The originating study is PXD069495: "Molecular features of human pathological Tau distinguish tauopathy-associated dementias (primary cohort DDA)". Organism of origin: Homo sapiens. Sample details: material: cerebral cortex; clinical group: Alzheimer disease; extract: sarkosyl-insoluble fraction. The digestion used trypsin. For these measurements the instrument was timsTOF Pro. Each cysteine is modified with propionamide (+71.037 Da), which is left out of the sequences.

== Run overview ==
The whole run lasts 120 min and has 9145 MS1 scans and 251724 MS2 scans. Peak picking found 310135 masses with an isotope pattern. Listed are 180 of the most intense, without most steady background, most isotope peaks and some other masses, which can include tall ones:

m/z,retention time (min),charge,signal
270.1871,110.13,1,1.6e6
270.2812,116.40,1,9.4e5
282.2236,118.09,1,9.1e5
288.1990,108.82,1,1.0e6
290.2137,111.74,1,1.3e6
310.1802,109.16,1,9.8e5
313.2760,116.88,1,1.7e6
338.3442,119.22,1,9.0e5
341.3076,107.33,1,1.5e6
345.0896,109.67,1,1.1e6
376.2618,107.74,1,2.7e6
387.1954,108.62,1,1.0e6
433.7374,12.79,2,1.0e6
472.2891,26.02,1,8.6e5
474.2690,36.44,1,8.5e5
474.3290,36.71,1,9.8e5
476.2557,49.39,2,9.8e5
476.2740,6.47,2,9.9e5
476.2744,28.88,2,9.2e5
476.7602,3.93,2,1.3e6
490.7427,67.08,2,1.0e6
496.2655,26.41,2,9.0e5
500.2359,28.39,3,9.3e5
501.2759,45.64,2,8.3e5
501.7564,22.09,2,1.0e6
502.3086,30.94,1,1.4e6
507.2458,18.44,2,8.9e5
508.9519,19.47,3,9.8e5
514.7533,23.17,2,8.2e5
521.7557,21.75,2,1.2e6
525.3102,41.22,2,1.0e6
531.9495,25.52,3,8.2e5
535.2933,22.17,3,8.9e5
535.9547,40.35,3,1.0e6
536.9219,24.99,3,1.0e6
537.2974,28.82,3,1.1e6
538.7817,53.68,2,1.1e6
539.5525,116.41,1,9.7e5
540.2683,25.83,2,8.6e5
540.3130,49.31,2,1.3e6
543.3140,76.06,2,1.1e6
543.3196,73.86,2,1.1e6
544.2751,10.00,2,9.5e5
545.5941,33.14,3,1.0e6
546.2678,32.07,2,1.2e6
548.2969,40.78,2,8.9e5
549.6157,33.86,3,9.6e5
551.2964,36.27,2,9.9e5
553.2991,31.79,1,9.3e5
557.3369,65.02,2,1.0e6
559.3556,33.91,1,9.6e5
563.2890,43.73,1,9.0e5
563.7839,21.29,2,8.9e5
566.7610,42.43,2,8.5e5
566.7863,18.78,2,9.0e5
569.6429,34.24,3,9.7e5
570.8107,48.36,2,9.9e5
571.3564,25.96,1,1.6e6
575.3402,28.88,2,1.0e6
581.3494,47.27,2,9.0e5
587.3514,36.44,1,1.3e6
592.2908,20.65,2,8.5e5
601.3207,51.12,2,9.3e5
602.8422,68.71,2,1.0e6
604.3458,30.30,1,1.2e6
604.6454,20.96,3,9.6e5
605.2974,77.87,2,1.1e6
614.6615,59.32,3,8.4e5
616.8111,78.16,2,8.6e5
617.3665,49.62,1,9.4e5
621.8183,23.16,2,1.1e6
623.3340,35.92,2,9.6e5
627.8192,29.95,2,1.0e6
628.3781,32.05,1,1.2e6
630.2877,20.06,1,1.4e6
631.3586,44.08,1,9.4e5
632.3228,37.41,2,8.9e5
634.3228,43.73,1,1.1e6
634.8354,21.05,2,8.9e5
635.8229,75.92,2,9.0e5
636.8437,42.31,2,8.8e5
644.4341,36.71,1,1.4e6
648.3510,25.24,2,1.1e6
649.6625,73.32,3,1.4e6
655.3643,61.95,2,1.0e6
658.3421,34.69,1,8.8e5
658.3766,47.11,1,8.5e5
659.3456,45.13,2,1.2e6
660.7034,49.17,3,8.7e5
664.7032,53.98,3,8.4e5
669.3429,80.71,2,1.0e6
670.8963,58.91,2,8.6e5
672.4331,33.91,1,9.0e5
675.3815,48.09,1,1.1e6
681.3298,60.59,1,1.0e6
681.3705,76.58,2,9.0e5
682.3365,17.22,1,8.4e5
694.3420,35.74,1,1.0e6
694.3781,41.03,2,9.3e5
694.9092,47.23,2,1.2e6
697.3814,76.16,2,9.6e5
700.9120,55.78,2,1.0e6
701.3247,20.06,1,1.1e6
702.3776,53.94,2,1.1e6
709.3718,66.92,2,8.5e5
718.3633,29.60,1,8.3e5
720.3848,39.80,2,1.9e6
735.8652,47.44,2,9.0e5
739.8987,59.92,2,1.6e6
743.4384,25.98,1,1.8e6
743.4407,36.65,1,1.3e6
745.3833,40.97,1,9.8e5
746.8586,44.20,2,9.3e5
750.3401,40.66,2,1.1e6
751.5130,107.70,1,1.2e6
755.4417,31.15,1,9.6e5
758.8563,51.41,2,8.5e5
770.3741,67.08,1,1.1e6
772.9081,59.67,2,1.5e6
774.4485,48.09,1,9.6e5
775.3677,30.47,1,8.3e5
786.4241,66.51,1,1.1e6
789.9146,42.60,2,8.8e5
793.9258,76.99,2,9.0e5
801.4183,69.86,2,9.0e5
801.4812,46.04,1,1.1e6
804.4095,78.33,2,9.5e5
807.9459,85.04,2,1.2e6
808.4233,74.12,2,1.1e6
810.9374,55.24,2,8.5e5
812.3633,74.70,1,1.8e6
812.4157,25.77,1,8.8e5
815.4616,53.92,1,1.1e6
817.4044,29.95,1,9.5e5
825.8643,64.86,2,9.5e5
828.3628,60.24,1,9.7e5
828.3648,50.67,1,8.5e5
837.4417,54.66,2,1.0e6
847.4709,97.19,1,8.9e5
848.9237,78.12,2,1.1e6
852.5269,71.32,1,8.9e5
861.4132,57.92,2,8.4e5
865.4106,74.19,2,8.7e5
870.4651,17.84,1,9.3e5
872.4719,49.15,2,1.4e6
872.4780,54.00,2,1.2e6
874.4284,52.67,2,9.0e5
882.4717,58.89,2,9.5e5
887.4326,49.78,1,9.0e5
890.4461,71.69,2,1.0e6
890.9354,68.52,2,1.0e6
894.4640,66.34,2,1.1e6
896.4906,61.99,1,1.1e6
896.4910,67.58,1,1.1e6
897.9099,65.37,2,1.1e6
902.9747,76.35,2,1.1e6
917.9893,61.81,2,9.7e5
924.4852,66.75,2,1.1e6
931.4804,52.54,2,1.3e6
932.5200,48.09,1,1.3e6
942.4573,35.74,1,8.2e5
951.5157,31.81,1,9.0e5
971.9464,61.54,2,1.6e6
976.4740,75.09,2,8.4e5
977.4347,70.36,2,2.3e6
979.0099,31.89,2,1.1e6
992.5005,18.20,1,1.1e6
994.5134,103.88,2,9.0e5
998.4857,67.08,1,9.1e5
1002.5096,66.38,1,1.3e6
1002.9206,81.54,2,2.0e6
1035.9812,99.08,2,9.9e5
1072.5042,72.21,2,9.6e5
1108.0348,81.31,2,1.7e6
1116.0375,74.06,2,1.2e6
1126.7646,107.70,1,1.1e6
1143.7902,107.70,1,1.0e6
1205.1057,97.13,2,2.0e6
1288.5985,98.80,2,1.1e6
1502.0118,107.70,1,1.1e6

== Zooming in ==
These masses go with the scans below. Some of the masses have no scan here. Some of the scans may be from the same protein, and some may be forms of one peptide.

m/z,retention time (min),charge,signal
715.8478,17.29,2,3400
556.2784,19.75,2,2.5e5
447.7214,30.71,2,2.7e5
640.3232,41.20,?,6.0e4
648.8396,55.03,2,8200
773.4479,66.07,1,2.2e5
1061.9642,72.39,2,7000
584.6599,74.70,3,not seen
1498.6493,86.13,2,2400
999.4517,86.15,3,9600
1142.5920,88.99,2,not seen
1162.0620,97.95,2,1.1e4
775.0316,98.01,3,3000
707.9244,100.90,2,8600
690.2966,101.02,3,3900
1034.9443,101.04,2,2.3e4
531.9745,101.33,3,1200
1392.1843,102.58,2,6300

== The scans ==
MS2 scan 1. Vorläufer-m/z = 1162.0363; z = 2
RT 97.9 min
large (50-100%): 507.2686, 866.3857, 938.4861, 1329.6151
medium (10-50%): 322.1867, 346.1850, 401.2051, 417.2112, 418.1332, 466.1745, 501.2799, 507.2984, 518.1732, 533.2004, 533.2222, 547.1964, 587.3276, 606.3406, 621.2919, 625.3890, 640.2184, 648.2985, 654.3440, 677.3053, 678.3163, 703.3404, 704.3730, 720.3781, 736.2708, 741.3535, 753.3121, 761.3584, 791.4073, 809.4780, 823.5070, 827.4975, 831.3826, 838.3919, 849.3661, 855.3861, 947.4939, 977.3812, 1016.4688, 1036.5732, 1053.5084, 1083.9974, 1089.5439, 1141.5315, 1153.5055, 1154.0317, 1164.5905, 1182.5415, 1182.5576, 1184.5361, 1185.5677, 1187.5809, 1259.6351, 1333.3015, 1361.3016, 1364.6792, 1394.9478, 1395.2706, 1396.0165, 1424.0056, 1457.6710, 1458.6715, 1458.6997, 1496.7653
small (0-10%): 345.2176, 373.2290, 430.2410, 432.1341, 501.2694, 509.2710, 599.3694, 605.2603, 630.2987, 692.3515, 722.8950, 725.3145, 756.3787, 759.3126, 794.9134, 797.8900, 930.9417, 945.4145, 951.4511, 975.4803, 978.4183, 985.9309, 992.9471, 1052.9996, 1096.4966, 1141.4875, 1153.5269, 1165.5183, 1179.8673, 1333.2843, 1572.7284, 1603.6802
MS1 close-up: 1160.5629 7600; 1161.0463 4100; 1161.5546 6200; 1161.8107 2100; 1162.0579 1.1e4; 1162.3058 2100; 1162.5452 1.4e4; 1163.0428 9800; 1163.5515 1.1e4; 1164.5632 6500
Assignment: YGMNCLIQFEDFANVNAFR
Chance of being right: 99%
Protein: NADP-dependent malic enzyme (ME1, P48163)
Fragment ions: 507.2686 = y4+; 866.3857 = b7+; 938.4861 = y8+; 1329.6151 = y11+; 753.3121 = b6+; 1053.5084 = y9+; 720.3781 = y6+; 1458.6715 = y12+ 13C; 849.3661 = b7-NH3+; 791.4073 = y7+; 606.3406 = y5+; 640.2184 = b5+; 1457.6710 = y12+; 322.1867 = y2+; 703.3404 = y6-NH3+; 736.2708 = b6-NH3+; 533.2222 = int. MNCL; 1182.5576 = y10+; 838.3919 = a7+; 1141.5315 = b9+; 466.1745 = b4+; 725.3145 = a6+; 1153.5269 = parent-NH3++; 1603.6802 = b13+; 1165.5183 = y10-NH3+

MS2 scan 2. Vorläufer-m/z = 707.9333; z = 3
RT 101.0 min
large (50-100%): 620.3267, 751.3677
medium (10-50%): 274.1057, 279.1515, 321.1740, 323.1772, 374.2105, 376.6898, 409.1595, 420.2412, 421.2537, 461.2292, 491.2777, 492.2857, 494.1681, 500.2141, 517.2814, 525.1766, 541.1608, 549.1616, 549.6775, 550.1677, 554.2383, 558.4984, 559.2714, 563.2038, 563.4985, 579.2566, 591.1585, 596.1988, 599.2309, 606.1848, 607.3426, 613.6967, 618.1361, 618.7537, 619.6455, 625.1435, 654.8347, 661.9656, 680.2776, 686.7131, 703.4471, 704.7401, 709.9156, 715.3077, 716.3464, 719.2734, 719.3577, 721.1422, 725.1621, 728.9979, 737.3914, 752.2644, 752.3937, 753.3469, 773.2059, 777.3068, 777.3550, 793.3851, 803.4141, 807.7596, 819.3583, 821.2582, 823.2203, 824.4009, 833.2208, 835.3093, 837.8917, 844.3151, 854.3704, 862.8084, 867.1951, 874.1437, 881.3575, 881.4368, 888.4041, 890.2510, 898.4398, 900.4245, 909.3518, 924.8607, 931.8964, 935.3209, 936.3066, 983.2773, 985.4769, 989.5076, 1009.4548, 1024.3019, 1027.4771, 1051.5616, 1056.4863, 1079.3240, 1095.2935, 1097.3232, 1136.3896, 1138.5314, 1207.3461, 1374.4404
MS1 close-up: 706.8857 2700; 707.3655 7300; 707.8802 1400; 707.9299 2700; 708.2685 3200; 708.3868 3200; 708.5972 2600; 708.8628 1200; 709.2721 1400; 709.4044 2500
Assignment: GSEYDDFLDEFMEAVSSK and an iron(III) ion in place of three protons (+52.911 Da), position not fixed by the fragments
Chance of being right: 90%
Protein: NADP-dependent malic enzyme (ME1, P48163)
Fragment ions: 751.3677 = y7+; 620.3267 = y6+; 274.1057 = b3+; 867.1951 = b7+; 491.2777 = y5+; 1027.4771 = y9+; 321.1740 = y3+; 924.8607 = y15++; 420.2412 = y4+; 898.4398 = y8+; 1009.4548 = y9-H2O+; 1095.2935 = b9+

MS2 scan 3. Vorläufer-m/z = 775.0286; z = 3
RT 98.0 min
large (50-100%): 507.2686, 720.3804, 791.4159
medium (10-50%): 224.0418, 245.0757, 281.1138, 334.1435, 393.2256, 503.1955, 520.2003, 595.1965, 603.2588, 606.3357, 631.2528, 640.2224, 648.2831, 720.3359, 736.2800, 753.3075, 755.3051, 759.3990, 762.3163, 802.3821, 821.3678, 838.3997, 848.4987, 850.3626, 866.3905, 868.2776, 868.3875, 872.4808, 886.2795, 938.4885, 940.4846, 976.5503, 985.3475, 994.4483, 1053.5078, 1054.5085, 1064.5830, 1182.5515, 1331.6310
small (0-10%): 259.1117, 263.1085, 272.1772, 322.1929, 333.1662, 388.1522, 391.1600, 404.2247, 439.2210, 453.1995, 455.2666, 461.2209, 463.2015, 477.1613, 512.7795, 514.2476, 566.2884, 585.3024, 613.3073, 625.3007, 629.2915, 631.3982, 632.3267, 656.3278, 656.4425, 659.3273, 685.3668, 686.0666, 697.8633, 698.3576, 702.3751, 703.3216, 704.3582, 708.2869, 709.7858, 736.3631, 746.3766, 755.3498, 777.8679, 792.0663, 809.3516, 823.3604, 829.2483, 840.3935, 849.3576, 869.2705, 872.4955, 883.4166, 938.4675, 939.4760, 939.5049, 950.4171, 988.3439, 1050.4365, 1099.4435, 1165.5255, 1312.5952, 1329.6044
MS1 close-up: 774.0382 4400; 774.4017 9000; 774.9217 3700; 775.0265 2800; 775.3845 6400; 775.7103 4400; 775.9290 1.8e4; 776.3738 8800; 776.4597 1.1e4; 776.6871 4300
The same neutral mass as scan 1, in a different charge state and at about the same time. Shared peaks include that scan's b7+, y4+, y5+, y6+, y7+, y8+, y9+ and y10+.
Assignment: YGMNCLIQFEDFANVNAFR
Chance of being right: 99%
Protein: NADP-dependent malic enzyme (ME1, P48163)
Fragment ions: 791.4159 = y7+; 720.3804 = y6+; 507.2686 = y4+; 1054.5085 = y9+ 13C; 866.3905 = b7+; 1053.5078 = y9+; 606.3357 = y5+; 994.4483 = b8+; 753.3075 = b6+; 938.4885 = y8+; 1182.5515 = y10+; 736.2800 = b6-NH3+; 640.2224 = b5+; 520.2003 = int. QFED; 393.2256 = y3+; 838.3997 = a7+; 720.3359 = y12-H2O++; 1165.5255 = y10-NH3+; 477.1613 = int. GMNC; 1312.5952 = y11-NH3+; 849.3576 = b7-NH3+

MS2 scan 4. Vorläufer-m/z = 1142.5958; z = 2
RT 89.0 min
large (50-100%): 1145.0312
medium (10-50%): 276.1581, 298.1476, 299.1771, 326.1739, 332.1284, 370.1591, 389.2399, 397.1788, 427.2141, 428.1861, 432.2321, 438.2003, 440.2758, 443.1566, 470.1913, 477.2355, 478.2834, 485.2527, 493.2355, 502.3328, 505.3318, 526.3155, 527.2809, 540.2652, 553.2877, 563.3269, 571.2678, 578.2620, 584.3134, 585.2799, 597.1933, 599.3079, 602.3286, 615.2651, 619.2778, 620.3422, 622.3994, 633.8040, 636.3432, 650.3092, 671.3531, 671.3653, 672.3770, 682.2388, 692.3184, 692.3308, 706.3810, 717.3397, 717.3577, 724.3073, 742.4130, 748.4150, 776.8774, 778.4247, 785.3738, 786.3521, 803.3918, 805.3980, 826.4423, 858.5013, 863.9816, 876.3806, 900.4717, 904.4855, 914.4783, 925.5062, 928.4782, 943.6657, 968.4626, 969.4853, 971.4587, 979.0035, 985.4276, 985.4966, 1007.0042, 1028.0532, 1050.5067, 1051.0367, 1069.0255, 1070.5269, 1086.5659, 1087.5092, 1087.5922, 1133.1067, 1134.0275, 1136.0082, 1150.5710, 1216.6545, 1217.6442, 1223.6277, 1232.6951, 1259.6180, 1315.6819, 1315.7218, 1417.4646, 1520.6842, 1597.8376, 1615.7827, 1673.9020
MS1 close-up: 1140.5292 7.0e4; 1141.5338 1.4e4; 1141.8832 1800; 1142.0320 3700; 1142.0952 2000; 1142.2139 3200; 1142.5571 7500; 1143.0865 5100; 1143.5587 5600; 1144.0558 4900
Assignment: no peptide assigned

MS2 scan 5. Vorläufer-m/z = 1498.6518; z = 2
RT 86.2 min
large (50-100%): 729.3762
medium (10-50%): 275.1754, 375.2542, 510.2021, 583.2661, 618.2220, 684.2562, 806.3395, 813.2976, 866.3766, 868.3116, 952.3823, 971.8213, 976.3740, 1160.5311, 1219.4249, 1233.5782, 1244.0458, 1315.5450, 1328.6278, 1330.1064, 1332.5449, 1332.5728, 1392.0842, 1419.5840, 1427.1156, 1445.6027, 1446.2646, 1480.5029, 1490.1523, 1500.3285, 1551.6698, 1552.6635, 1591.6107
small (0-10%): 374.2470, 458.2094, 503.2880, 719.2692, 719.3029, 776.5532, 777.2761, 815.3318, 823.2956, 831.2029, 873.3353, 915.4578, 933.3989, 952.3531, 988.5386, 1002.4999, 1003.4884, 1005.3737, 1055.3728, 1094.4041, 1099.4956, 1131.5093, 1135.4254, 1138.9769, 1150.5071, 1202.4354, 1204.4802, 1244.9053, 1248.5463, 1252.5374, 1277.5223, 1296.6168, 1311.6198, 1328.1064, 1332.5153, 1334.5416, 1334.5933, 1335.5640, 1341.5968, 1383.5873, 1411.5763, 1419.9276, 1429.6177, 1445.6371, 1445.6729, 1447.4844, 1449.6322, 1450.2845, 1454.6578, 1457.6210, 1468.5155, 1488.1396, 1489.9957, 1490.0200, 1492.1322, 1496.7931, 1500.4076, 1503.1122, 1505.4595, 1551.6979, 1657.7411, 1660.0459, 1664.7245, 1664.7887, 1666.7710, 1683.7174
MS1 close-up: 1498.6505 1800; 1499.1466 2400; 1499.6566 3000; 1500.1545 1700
Assignment: SQMYSTDYDQILPDCYSWPEEVQK
Chance of being right: 90%
Protein: NADP-dependent malic enzyme (ME1, P48163)
Fragment ions: 729.3762 = y6+; 1490.1523 = parent-NH3++; 275.1754 = y2+; 1332.5449 = b11+; 1551.6698 = y12+; 813.2976 = b7+; 510.2021 = b4+; 976.3740 = b8+; 1244.0458 = y20++; 503.2880 = y4+; 1202.4354 = b10-NH3+; 1445.6371 = b12+; 374.2470 = y3+; 1002.4999 = y8+; 1664.7887 = y13+; 915.4578 = y7+

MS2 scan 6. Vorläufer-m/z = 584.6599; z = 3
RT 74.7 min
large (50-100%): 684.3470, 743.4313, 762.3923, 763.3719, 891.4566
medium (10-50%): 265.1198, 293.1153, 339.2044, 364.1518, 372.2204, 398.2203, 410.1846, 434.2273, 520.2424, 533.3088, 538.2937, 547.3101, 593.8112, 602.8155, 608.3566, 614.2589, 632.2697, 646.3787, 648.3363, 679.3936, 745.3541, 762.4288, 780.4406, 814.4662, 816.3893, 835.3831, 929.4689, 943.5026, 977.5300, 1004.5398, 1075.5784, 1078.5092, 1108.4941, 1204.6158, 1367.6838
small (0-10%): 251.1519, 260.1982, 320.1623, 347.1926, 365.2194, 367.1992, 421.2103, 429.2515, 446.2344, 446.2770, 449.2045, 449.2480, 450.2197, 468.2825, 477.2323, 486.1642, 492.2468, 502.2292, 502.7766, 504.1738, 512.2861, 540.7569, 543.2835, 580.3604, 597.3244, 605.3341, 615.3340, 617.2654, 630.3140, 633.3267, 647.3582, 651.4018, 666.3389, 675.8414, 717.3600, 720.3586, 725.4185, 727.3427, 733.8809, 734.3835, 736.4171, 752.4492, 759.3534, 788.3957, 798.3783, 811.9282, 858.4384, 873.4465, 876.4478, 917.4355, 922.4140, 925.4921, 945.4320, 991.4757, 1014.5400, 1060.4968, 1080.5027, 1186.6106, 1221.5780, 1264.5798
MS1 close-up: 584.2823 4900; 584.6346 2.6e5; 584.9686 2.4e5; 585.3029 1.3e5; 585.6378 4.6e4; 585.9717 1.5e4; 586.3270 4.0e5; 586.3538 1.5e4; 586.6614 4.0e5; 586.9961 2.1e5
Assignment: LSRVSSGFGLSKLTGSR
Chance of being right: 85%
Protein: WD repeat and FYVE domain-containing protein 3 (WDFY3, Q8IZQ1)
Fragment ions: 891.4566 = b9+; 1004.5398 = b10+; 780.4406 = b16-H2O++; 533.3088 = y5+; 446.2344 = b9++; 605.3341 = y12++; 502.7766 = b10++; 873.4465 = b9-H2O+

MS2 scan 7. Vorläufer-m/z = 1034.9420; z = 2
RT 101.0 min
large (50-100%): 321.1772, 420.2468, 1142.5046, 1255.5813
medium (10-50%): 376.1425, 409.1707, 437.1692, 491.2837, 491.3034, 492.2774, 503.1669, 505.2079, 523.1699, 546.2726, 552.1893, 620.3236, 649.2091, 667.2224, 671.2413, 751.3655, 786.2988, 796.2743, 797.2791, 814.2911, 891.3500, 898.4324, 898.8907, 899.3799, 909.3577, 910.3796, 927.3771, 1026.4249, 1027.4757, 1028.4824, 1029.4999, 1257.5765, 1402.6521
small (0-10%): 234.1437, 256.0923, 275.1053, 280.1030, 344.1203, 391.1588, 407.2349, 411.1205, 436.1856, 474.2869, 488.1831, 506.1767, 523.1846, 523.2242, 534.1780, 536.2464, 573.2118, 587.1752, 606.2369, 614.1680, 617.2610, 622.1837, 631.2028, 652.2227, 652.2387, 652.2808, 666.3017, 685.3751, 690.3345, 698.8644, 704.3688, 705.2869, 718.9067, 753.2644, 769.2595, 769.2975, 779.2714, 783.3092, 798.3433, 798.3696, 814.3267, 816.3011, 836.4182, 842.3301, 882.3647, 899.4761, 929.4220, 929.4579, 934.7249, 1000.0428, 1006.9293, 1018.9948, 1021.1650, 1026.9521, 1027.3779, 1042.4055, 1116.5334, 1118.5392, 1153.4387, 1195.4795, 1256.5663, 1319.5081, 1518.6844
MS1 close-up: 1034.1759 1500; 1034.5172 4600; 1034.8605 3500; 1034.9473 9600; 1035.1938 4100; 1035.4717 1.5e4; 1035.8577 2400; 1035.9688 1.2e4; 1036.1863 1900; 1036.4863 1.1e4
Relative to scan 2, the neutral mass is about 52.91 Da lighter. Recurring here: that scan's y3+, y4+, y5+, y6+, y7+, y8+ and y9+. Shifted by that mass: scan 2's b7+ to 814.2911, b9+ to 1042.4055.
Assignment: GSEYDDFLDEFMEAVSSK
Chance of being right: 99%
Protein: NADP-dependent malic enzyme (ME1, P48163)
Fragment ions: 1142.5046 = y10+; 321.1772 = y3+; 420.2468 = y4+; 1255.5813 = y11+; 667.2224 = b6+; 491.2837 = y5+; 814.2911 = b7+; 927.3771 = b8+; 620.3236 = y6+; 898.4324 = y8+; 751.3655 = y7+; 899.3799 = a8+; 649.2091 = b6-H2O+; 437.1692 = b4+; 1028.4824 = y9+ 13C; 552.1893 = b5+; 1027.4757 = y9+; 523.1699 = int. EYDD; 1026.4249 = parent-NH3++; 1402.6521 = y12+; 786.2988 = a7+; 409.1707 = a4+; 909.3577 = b8-H2O+; 796.2743 = b7-H2O+; 523.1846 = int. DEFM; 256.0923 = b3-H2O+; 534.1780 = b5-H2O+; 234.1437 = y2+; 1042.4055 = b9+; 1153.4387 = b10-H2O+

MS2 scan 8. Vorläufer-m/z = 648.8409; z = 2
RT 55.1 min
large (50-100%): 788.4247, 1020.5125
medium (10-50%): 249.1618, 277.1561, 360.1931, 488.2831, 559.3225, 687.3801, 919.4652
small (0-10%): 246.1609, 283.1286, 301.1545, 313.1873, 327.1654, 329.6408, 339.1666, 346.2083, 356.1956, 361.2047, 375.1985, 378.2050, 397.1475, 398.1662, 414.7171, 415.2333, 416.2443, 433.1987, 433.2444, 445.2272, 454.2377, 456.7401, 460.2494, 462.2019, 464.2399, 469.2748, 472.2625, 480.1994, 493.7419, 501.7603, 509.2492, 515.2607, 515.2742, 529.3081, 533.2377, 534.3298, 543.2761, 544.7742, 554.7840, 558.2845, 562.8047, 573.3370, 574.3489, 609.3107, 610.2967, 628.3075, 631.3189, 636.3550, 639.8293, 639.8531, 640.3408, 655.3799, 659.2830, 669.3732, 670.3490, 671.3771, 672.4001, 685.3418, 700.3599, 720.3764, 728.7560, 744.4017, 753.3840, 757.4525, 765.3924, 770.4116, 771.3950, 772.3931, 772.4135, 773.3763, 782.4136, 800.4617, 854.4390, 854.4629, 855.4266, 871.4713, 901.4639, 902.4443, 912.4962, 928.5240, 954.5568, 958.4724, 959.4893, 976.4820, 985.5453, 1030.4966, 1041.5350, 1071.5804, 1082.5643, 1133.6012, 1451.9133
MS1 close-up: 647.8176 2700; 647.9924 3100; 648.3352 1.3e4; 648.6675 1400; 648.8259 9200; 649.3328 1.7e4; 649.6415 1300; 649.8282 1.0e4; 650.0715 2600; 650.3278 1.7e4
Assignment: unassigned

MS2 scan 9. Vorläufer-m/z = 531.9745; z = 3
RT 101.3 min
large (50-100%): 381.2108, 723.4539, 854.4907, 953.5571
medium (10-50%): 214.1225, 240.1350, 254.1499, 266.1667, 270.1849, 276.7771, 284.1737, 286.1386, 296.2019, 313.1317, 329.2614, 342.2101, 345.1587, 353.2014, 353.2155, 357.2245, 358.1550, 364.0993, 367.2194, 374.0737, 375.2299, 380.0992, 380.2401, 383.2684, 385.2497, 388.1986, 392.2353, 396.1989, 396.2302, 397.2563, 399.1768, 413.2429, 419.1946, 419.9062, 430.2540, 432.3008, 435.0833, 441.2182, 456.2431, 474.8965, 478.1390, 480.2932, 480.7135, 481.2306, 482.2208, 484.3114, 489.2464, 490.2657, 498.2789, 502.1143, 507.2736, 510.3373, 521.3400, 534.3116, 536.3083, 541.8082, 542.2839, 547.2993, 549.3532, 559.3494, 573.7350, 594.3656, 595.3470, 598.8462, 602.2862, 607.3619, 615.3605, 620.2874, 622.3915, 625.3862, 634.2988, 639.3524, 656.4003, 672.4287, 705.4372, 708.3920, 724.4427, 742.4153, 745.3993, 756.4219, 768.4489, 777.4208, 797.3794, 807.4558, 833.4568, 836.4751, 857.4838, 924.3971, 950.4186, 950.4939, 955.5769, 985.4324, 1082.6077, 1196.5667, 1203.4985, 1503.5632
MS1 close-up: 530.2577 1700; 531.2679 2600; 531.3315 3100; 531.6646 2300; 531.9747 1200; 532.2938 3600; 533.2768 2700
Assignment: EVGLLEVMVNLLHK
Chance of being right: 99%
Protein: WD repeat and FYVE domain-containing protein 3 (WDFY3, Q8IZQ1)
Fragment ions: 723.4539 = y6+; 953.5571 = y8+; 854.4907 = y7+; 381.2108 = b4-H2O+; 345.1587 = int. MVN; 1082.6077 = y9+; 397.2563 = y3+; 284.1737 = y2+; 413.2429 = int. GLLE; 510.3373 = y4+; 541.8082 = y9++; 607.3619 = y5-NH3+; 383.2684 = int. VGLL; 286.1386 = b3+

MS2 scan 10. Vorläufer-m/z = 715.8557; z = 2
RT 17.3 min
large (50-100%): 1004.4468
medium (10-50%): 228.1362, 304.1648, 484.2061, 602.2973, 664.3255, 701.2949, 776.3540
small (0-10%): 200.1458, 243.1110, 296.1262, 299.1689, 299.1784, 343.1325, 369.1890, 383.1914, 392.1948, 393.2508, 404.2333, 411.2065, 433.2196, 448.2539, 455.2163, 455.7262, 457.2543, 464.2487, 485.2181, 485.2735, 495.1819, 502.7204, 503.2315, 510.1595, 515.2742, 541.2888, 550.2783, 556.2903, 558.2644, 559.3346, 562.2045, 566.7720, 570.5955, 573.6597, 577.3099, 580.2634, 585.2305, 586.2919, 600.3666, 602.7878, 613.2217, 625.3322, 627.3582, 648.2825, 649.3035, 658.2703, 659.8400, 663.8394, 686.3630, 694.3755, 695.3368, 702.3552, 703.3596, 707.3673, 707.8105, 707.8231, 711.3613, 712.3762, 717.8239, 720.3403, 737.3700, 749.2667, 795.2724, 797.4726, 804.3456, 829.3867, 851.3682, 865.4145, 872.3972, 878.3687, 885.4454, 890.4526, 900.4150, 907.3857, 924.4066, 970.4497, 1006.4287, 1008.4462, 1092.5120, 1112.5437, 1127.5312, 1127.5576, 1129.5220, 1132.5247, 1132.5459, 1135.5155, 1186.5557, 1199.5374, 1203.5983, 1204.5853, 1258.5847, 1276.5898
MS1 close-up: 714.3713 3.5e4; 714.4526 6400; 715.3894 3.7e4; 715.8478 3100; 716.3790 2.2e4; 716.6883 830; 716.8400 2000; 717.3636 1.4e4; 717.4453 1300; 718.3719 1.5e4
Assignment: NLAKPMGAQTDER
Chance of being right: 99%
Protein: WD repeat and FYVE domain-containing protein 3 (WDFY3, Q8IZQ1)
Fragment ions: 1004.4468 = y9+; 776.3540 = y7+; 228.1362 = b2+; 304.1648 = y2+; 602.2973 = y11++; 566.7720 = y10++; 1203.5983 = y11+; 502.7204 = y9++; 558.2644 = y10-NH3++; 694.3755 = b7-H2O+; 485.2181 = int. PMGAQ; 907.3857 = y8+; 1127.5576 = b11+; 712.3762 = b7+; 1186.5557 = y11-NH3+; 648.2825 = y5+; 299.1689 = b3+; 1132.5459 = y10+

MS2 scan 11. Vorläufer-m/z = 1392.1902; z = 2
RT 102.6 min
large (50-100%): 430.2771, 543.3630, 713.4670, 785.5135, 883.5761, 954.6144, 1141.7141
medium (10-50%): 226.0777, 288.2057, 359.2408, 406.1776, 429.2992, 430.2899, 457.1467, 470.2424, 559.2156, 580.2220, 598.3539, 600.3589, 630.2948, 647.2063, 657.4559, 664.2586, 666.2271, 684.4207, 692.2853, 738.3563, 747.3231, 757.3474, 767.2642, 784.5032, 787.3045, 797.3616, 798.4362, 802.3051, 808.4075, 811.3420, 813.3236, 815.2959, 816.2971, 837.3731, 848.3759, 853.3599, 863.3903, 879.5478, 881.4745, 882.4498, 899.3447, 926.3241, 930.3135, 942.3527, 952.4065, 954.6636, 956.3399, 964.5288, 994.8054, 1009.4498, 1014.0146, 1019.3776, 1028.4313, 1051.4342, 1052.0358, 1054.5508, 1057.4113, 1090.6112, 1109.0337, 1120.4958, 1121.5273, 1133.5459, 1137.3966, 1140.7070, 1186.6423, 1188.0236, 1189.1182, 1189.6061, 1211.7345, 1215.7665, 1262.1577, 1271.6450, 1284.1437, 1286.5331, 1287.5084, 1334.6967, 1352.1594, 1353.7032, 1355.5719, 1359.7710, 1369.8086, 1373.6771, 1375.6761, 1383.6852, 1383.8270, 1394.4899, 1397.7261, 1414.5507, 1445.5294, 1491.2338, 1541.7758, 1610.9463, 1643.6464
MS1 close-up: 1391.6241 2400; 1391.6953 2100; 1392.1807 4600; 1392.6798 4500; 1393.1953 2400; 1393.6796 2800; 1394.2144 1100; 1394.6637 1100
Assignment: NQYCTFN(+0.98)DDIQGTASVAVAGLLAALR
Chance of being right: 55%
Lower-ranked matches: NQYCTFNDDIQGTASVAVAGLLAALR isolated at M+1 - 25%; NQYCTFNDDIQ(+0.98)GTASVAVAGLLAALR - 15%
Protein: NADP-dependent malic enzyme (ME1, P48163)
Fragment ions, taking the likeliest candidate: 543.3630 = y5+; 713.4670 = y7+; 430.2771 = y4+; 954.6144 = y10+; 883.5761 = y9+; 580.2220 = b4+; 359.2408 = y3+; 784.5032 = y8+; 1383.6852 = parent-NH3++; 288.2057 = y2+; 1189.6061 = y23++; 1414.5507 = b11+; 1369.8086 = y15+; 406.1776 = b3+; 226.0777 = b2-NH3+; 1140.7070 = y12+; 1211.7345 = y13+; 926.3241 = b7-NH3+; 1610.9463 = y17+; 1643.6464 = b14+

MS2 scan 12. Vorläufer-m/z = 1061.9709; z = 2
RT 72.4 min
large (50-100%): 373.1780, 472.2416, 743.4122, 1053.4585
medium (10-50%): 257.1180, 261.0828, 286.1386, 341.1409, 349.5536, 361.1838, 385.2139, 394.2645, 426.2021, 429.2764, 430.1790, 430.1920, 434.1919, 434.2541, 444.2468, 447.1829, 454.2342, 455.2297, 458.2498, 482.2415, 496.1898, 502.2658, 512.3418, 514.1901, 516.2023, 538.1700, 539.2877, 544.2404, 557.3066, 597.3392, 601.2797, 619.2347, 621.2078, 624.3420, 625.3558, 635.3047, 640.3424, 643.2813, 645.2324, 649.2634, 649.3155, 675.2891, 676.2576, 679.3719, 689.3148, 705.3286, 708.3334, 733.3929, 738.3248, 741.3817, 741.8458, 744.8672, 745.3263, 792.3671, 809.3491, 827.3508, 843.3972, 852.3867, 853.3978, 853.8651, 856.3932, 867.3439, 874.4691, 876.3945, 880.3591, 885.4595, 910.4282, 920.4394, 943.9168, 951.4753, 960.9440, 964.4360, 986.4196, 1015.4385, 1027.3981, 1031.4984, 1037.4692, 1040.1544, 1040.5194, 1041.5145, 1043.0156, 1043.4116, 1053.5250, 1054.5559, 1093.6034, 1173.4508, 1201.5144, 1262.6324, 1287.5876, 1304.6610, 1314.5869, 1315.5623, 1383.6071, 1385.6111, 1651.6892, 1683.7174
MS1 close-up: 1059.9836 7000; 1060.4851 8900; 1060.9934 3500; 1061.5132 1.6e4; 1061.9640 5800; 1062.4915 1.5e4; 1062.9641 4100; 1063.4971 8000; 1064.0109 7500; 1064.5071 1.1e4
Assignment: DSLGVYCIDAYNETMTEK
Chance of being right: 99%
Protein: TRPM8 channel-associated factor 1 (TCAF1, Q9Y4C2)
Fragment ions: 472.2416 = b5+; 373.1780 = b4+; 1053.4585 = parent-NH3++; 444.2468 = a5+; 1201.5144 = y10+; 1314.5869 = y11+; 809.3491 = b7+; 1015.4385 = y8+; 738.3248 = y6+; 454.2342 = b5-H2O+; 1651.6892 = y13+; 1385.6111 = b12+; 852.3867 = y7+; 960.9440 = y16++; 635.3047 = b6+; 1037.4692 = b9+

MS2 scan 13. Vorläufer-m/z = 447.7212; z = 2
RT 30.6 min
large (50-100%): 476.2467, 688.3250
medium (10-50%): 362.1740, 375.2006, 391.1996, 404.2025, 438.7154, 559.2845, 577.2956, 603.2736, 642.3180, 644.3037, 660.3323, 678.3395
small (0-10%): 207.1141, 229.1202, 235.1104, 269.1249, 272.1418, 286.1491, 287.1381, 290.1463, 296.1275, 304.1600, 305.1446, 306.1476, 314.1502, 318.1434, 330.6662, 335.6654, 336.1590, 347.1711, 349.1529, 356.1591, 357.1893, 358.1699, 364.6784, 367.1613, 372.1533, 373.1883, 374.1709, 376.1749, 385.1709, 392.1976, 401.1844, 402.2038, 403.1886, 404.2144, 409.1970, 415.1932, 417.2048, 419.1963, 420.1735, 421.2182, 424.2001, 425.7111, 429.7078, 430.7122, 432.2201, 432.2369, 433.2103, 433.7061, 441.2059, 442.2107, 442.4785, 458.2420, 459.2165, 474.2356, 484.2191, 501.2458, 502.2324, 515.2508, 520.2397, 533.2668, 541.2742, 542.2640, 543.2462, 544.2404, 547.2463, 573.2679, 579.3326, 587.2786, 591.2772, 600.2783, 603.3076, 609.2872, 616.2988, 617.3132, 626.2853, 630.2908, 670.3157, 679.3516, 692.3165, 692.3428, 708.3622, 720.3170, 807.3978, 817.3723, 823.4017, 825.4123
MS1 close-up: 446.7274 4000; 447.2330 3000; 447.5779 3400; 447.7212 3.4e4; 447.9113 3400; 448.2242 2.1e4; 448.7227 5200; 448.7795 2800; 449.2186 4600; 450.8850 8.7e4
Assignment: YATS(-18.01)VSER
Chance of being right: 60%
Lower-ranked matches: YATSVS(-18.01)ER - 15%; YAT(-18.01)SVSER - 5%
Localization is not certain.
Protein: Rab11 family-interacting protein 1 (RAB11FIP1, Q6WKZ4)
Fragment ions, taking the likeliest candidate: 391.1996 = y3+; 660.3323 = y6+; 559.2845 = y5+; 438.7154 = parent-H2O++; 642.3180 = y6-H2O+; 336.1590 = b3+; 374.1709 = y3-NH3+; 304.1600 = y2+; 373.1883 = y3-H2O+; 287.1381 = y2-NH3+; 207.1141 = a2+; 573.2679 = b6-H2O+; 357.1893 = y7-H2O++; 235.1104 = b2+; 591.2772 = b6+; 541.2742 = y5-H2O+; 720.3170 = b7+; 385.1709 = int. S(-18.01)VSE; 286.1491 = y2-H2O+; 330.6662 = y6++; 318.1434 = b3-H2O+; 542.2640 = y5-NH3+

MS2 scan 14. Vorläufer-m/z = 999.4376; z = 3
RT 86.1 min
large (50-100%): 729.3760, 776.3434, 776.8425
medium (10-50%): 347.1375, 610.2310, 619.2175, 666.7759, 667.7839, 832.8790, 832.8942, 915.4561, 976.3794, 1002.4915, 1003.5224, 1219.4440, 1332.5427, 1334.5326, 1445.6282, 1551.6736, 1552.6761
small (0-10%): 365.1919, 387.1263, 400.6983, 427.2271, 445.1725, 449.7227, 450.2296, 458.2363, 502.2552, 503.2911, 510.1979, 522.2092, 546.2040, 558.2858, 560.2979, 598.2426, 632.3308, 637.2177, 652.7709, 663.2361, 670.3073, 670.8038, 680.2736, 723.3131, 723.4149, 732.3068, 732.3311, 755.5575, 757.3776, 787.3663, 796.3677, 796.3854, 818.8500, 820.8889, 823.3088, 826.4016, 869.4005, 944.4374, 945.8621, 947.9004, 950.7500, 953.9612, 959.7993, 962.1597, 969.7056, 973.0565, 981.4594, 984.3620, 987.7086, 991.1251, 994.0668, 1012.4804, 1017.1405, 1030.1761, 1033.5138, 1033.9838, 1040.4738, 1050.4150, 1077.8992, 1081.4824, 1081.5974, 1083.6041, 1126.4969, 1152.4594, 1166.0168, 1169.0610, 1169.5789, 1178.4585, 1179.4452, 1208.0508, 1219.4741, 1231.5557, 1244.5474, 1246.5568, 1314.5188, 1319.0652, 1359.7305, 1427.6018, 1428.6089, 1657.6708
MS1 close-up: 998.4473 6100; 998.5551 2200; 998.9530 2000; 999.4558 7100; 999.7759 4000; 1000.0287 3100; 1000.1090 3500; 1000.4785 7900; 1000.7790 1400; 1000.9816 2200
The same neutral mass as scan 5, in a different charge state and at about the same time. Recurring here: scan 5's b8+, b11+, b12+, y4+, y6+, y7+, y8+ and y12+.
Assignment: SQMYSTDYDQILPDCYSWPEEVQK
Chance of being right: 99%
Protein: NADP-dependent malic enzyme (ME1, P48163)
Fragment ions: 729.3760 = y6+; 776.8425 = y12++ 13C; 776.3434 = y12++; 915.4561 = y7+; 1445.6282 = b12+; 832.8790 = y13++; 1332.5427 = b11+; 1002.4915 = y8+; 1552.6761 = y12+ 13C; 976.3794 = b8+; 1219.4440 = b10+; 1551.6736 = y12+; 347.1375 = b3+; 1428.6089 = b12-NH3+; 510.1979 = b4+; 503.2911 = y4+; 823.3088 = int. PDCYSW; 670.8038 = y10++ 13C; 1314.5188 = b11-H2O+; 632.3308 = y5+; 680.2736 = b6-H2O+; 1427.6018 = b12-H2O+; 670.3073 = y10++; 458.2363 = y7++; 449.7227 = y7-NH3++; 365.1919 = y6++; 944.4374 = y15-H2O++

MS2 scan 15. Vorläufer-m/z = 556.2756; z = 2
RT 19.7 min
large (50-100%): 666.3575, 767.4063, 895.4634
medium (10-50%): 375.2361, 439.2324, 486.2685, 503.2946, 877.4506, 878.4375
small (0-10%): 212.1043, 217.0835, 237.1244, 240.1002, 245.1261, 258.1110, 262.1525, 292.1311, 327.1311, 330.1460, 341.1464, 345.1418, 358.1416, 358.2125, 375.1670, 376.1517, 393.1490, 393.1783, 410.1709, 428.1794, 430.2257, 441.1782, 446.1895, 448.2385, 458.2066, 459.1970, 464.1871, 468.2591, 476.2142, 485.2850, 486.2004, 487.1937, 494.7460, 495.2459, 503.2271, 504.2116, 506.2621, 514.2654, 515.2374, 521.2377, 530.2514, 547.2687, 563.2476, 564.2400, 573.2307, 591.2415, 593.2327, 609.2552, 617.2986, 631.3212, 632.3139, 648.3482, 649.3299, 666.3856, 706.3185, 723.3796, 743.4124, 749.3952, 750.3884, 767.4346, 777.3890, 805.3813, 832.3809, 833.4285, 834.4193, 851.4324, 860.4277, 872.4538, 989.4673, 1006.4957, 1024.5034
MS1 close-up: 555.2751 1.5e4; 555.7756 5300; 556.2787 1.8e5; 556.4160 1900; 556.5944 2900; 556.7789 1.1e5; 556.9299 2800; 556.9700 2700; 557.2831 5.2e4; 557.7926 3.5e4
Assignment: no peptide assigned

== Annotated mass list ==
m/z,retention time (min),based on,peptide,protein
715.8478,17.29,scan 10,NLAKPMGAQTDER,WDFY3
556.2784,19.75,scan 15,unknown,-
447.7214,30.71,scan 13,YATS(-18.01)VSER (site uncertain),RAB11FIP1
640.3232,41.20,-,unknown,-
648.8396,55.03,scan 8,unknown,-
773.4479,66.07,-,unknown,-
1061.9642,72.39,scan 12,DSLGVYCIDAYNETMTEK,TCAF1
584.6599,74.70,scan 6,LSRVSSGFGLSKLTGSR,WDFY3
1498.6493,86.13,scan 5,SQMYSTDYDQILPDCYSWPEEVQK,ME1
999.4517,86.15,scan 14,SQMYSTDYDQILPDCYSWPEEVQK,ME1
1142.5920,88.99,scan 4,unknown,-
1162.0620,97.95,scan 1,YGMNCLIQFEDFANVNAFR,ME1
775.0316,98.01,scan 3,YGMNCLIQFEDFANVNAFR,ME1
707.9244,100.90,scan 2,GSEYDDFLDEFMEAVSSK with an iron(III) ion in place of three protons (+52.911 Da); the site is not settled,ME1
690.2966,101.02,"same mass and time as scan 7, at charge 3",GSEYDDFLDEFMEAVSSK,ME1
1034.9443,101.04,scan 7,GSEYDDFLDEFMEAVSSK,ME1
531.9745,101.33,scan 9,EVGLLEVMVNLLHK,WDFY3
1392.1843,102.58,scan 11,NQYCTFN(+0.98)DDIQGTASVAVAGLLAALR (modification uncertain),ME1

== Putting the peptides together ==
- Scans 1, 2, 3, 5, 7, 11 and 14: 4 peptides of NADP-dependent malic enzyme (ME1, P48163). These scans cover residues 218-254, 261-286 and 542-565 of its 572 residues.
- Scans 6, 9 and 10: 3 peptides of WD repeat and FYVE domain-containing protein 3 (WDFY3, Q8IZQ1). These scans cover residues 502-515, 2273-2289 and 2751-2763 of its 3526 residues.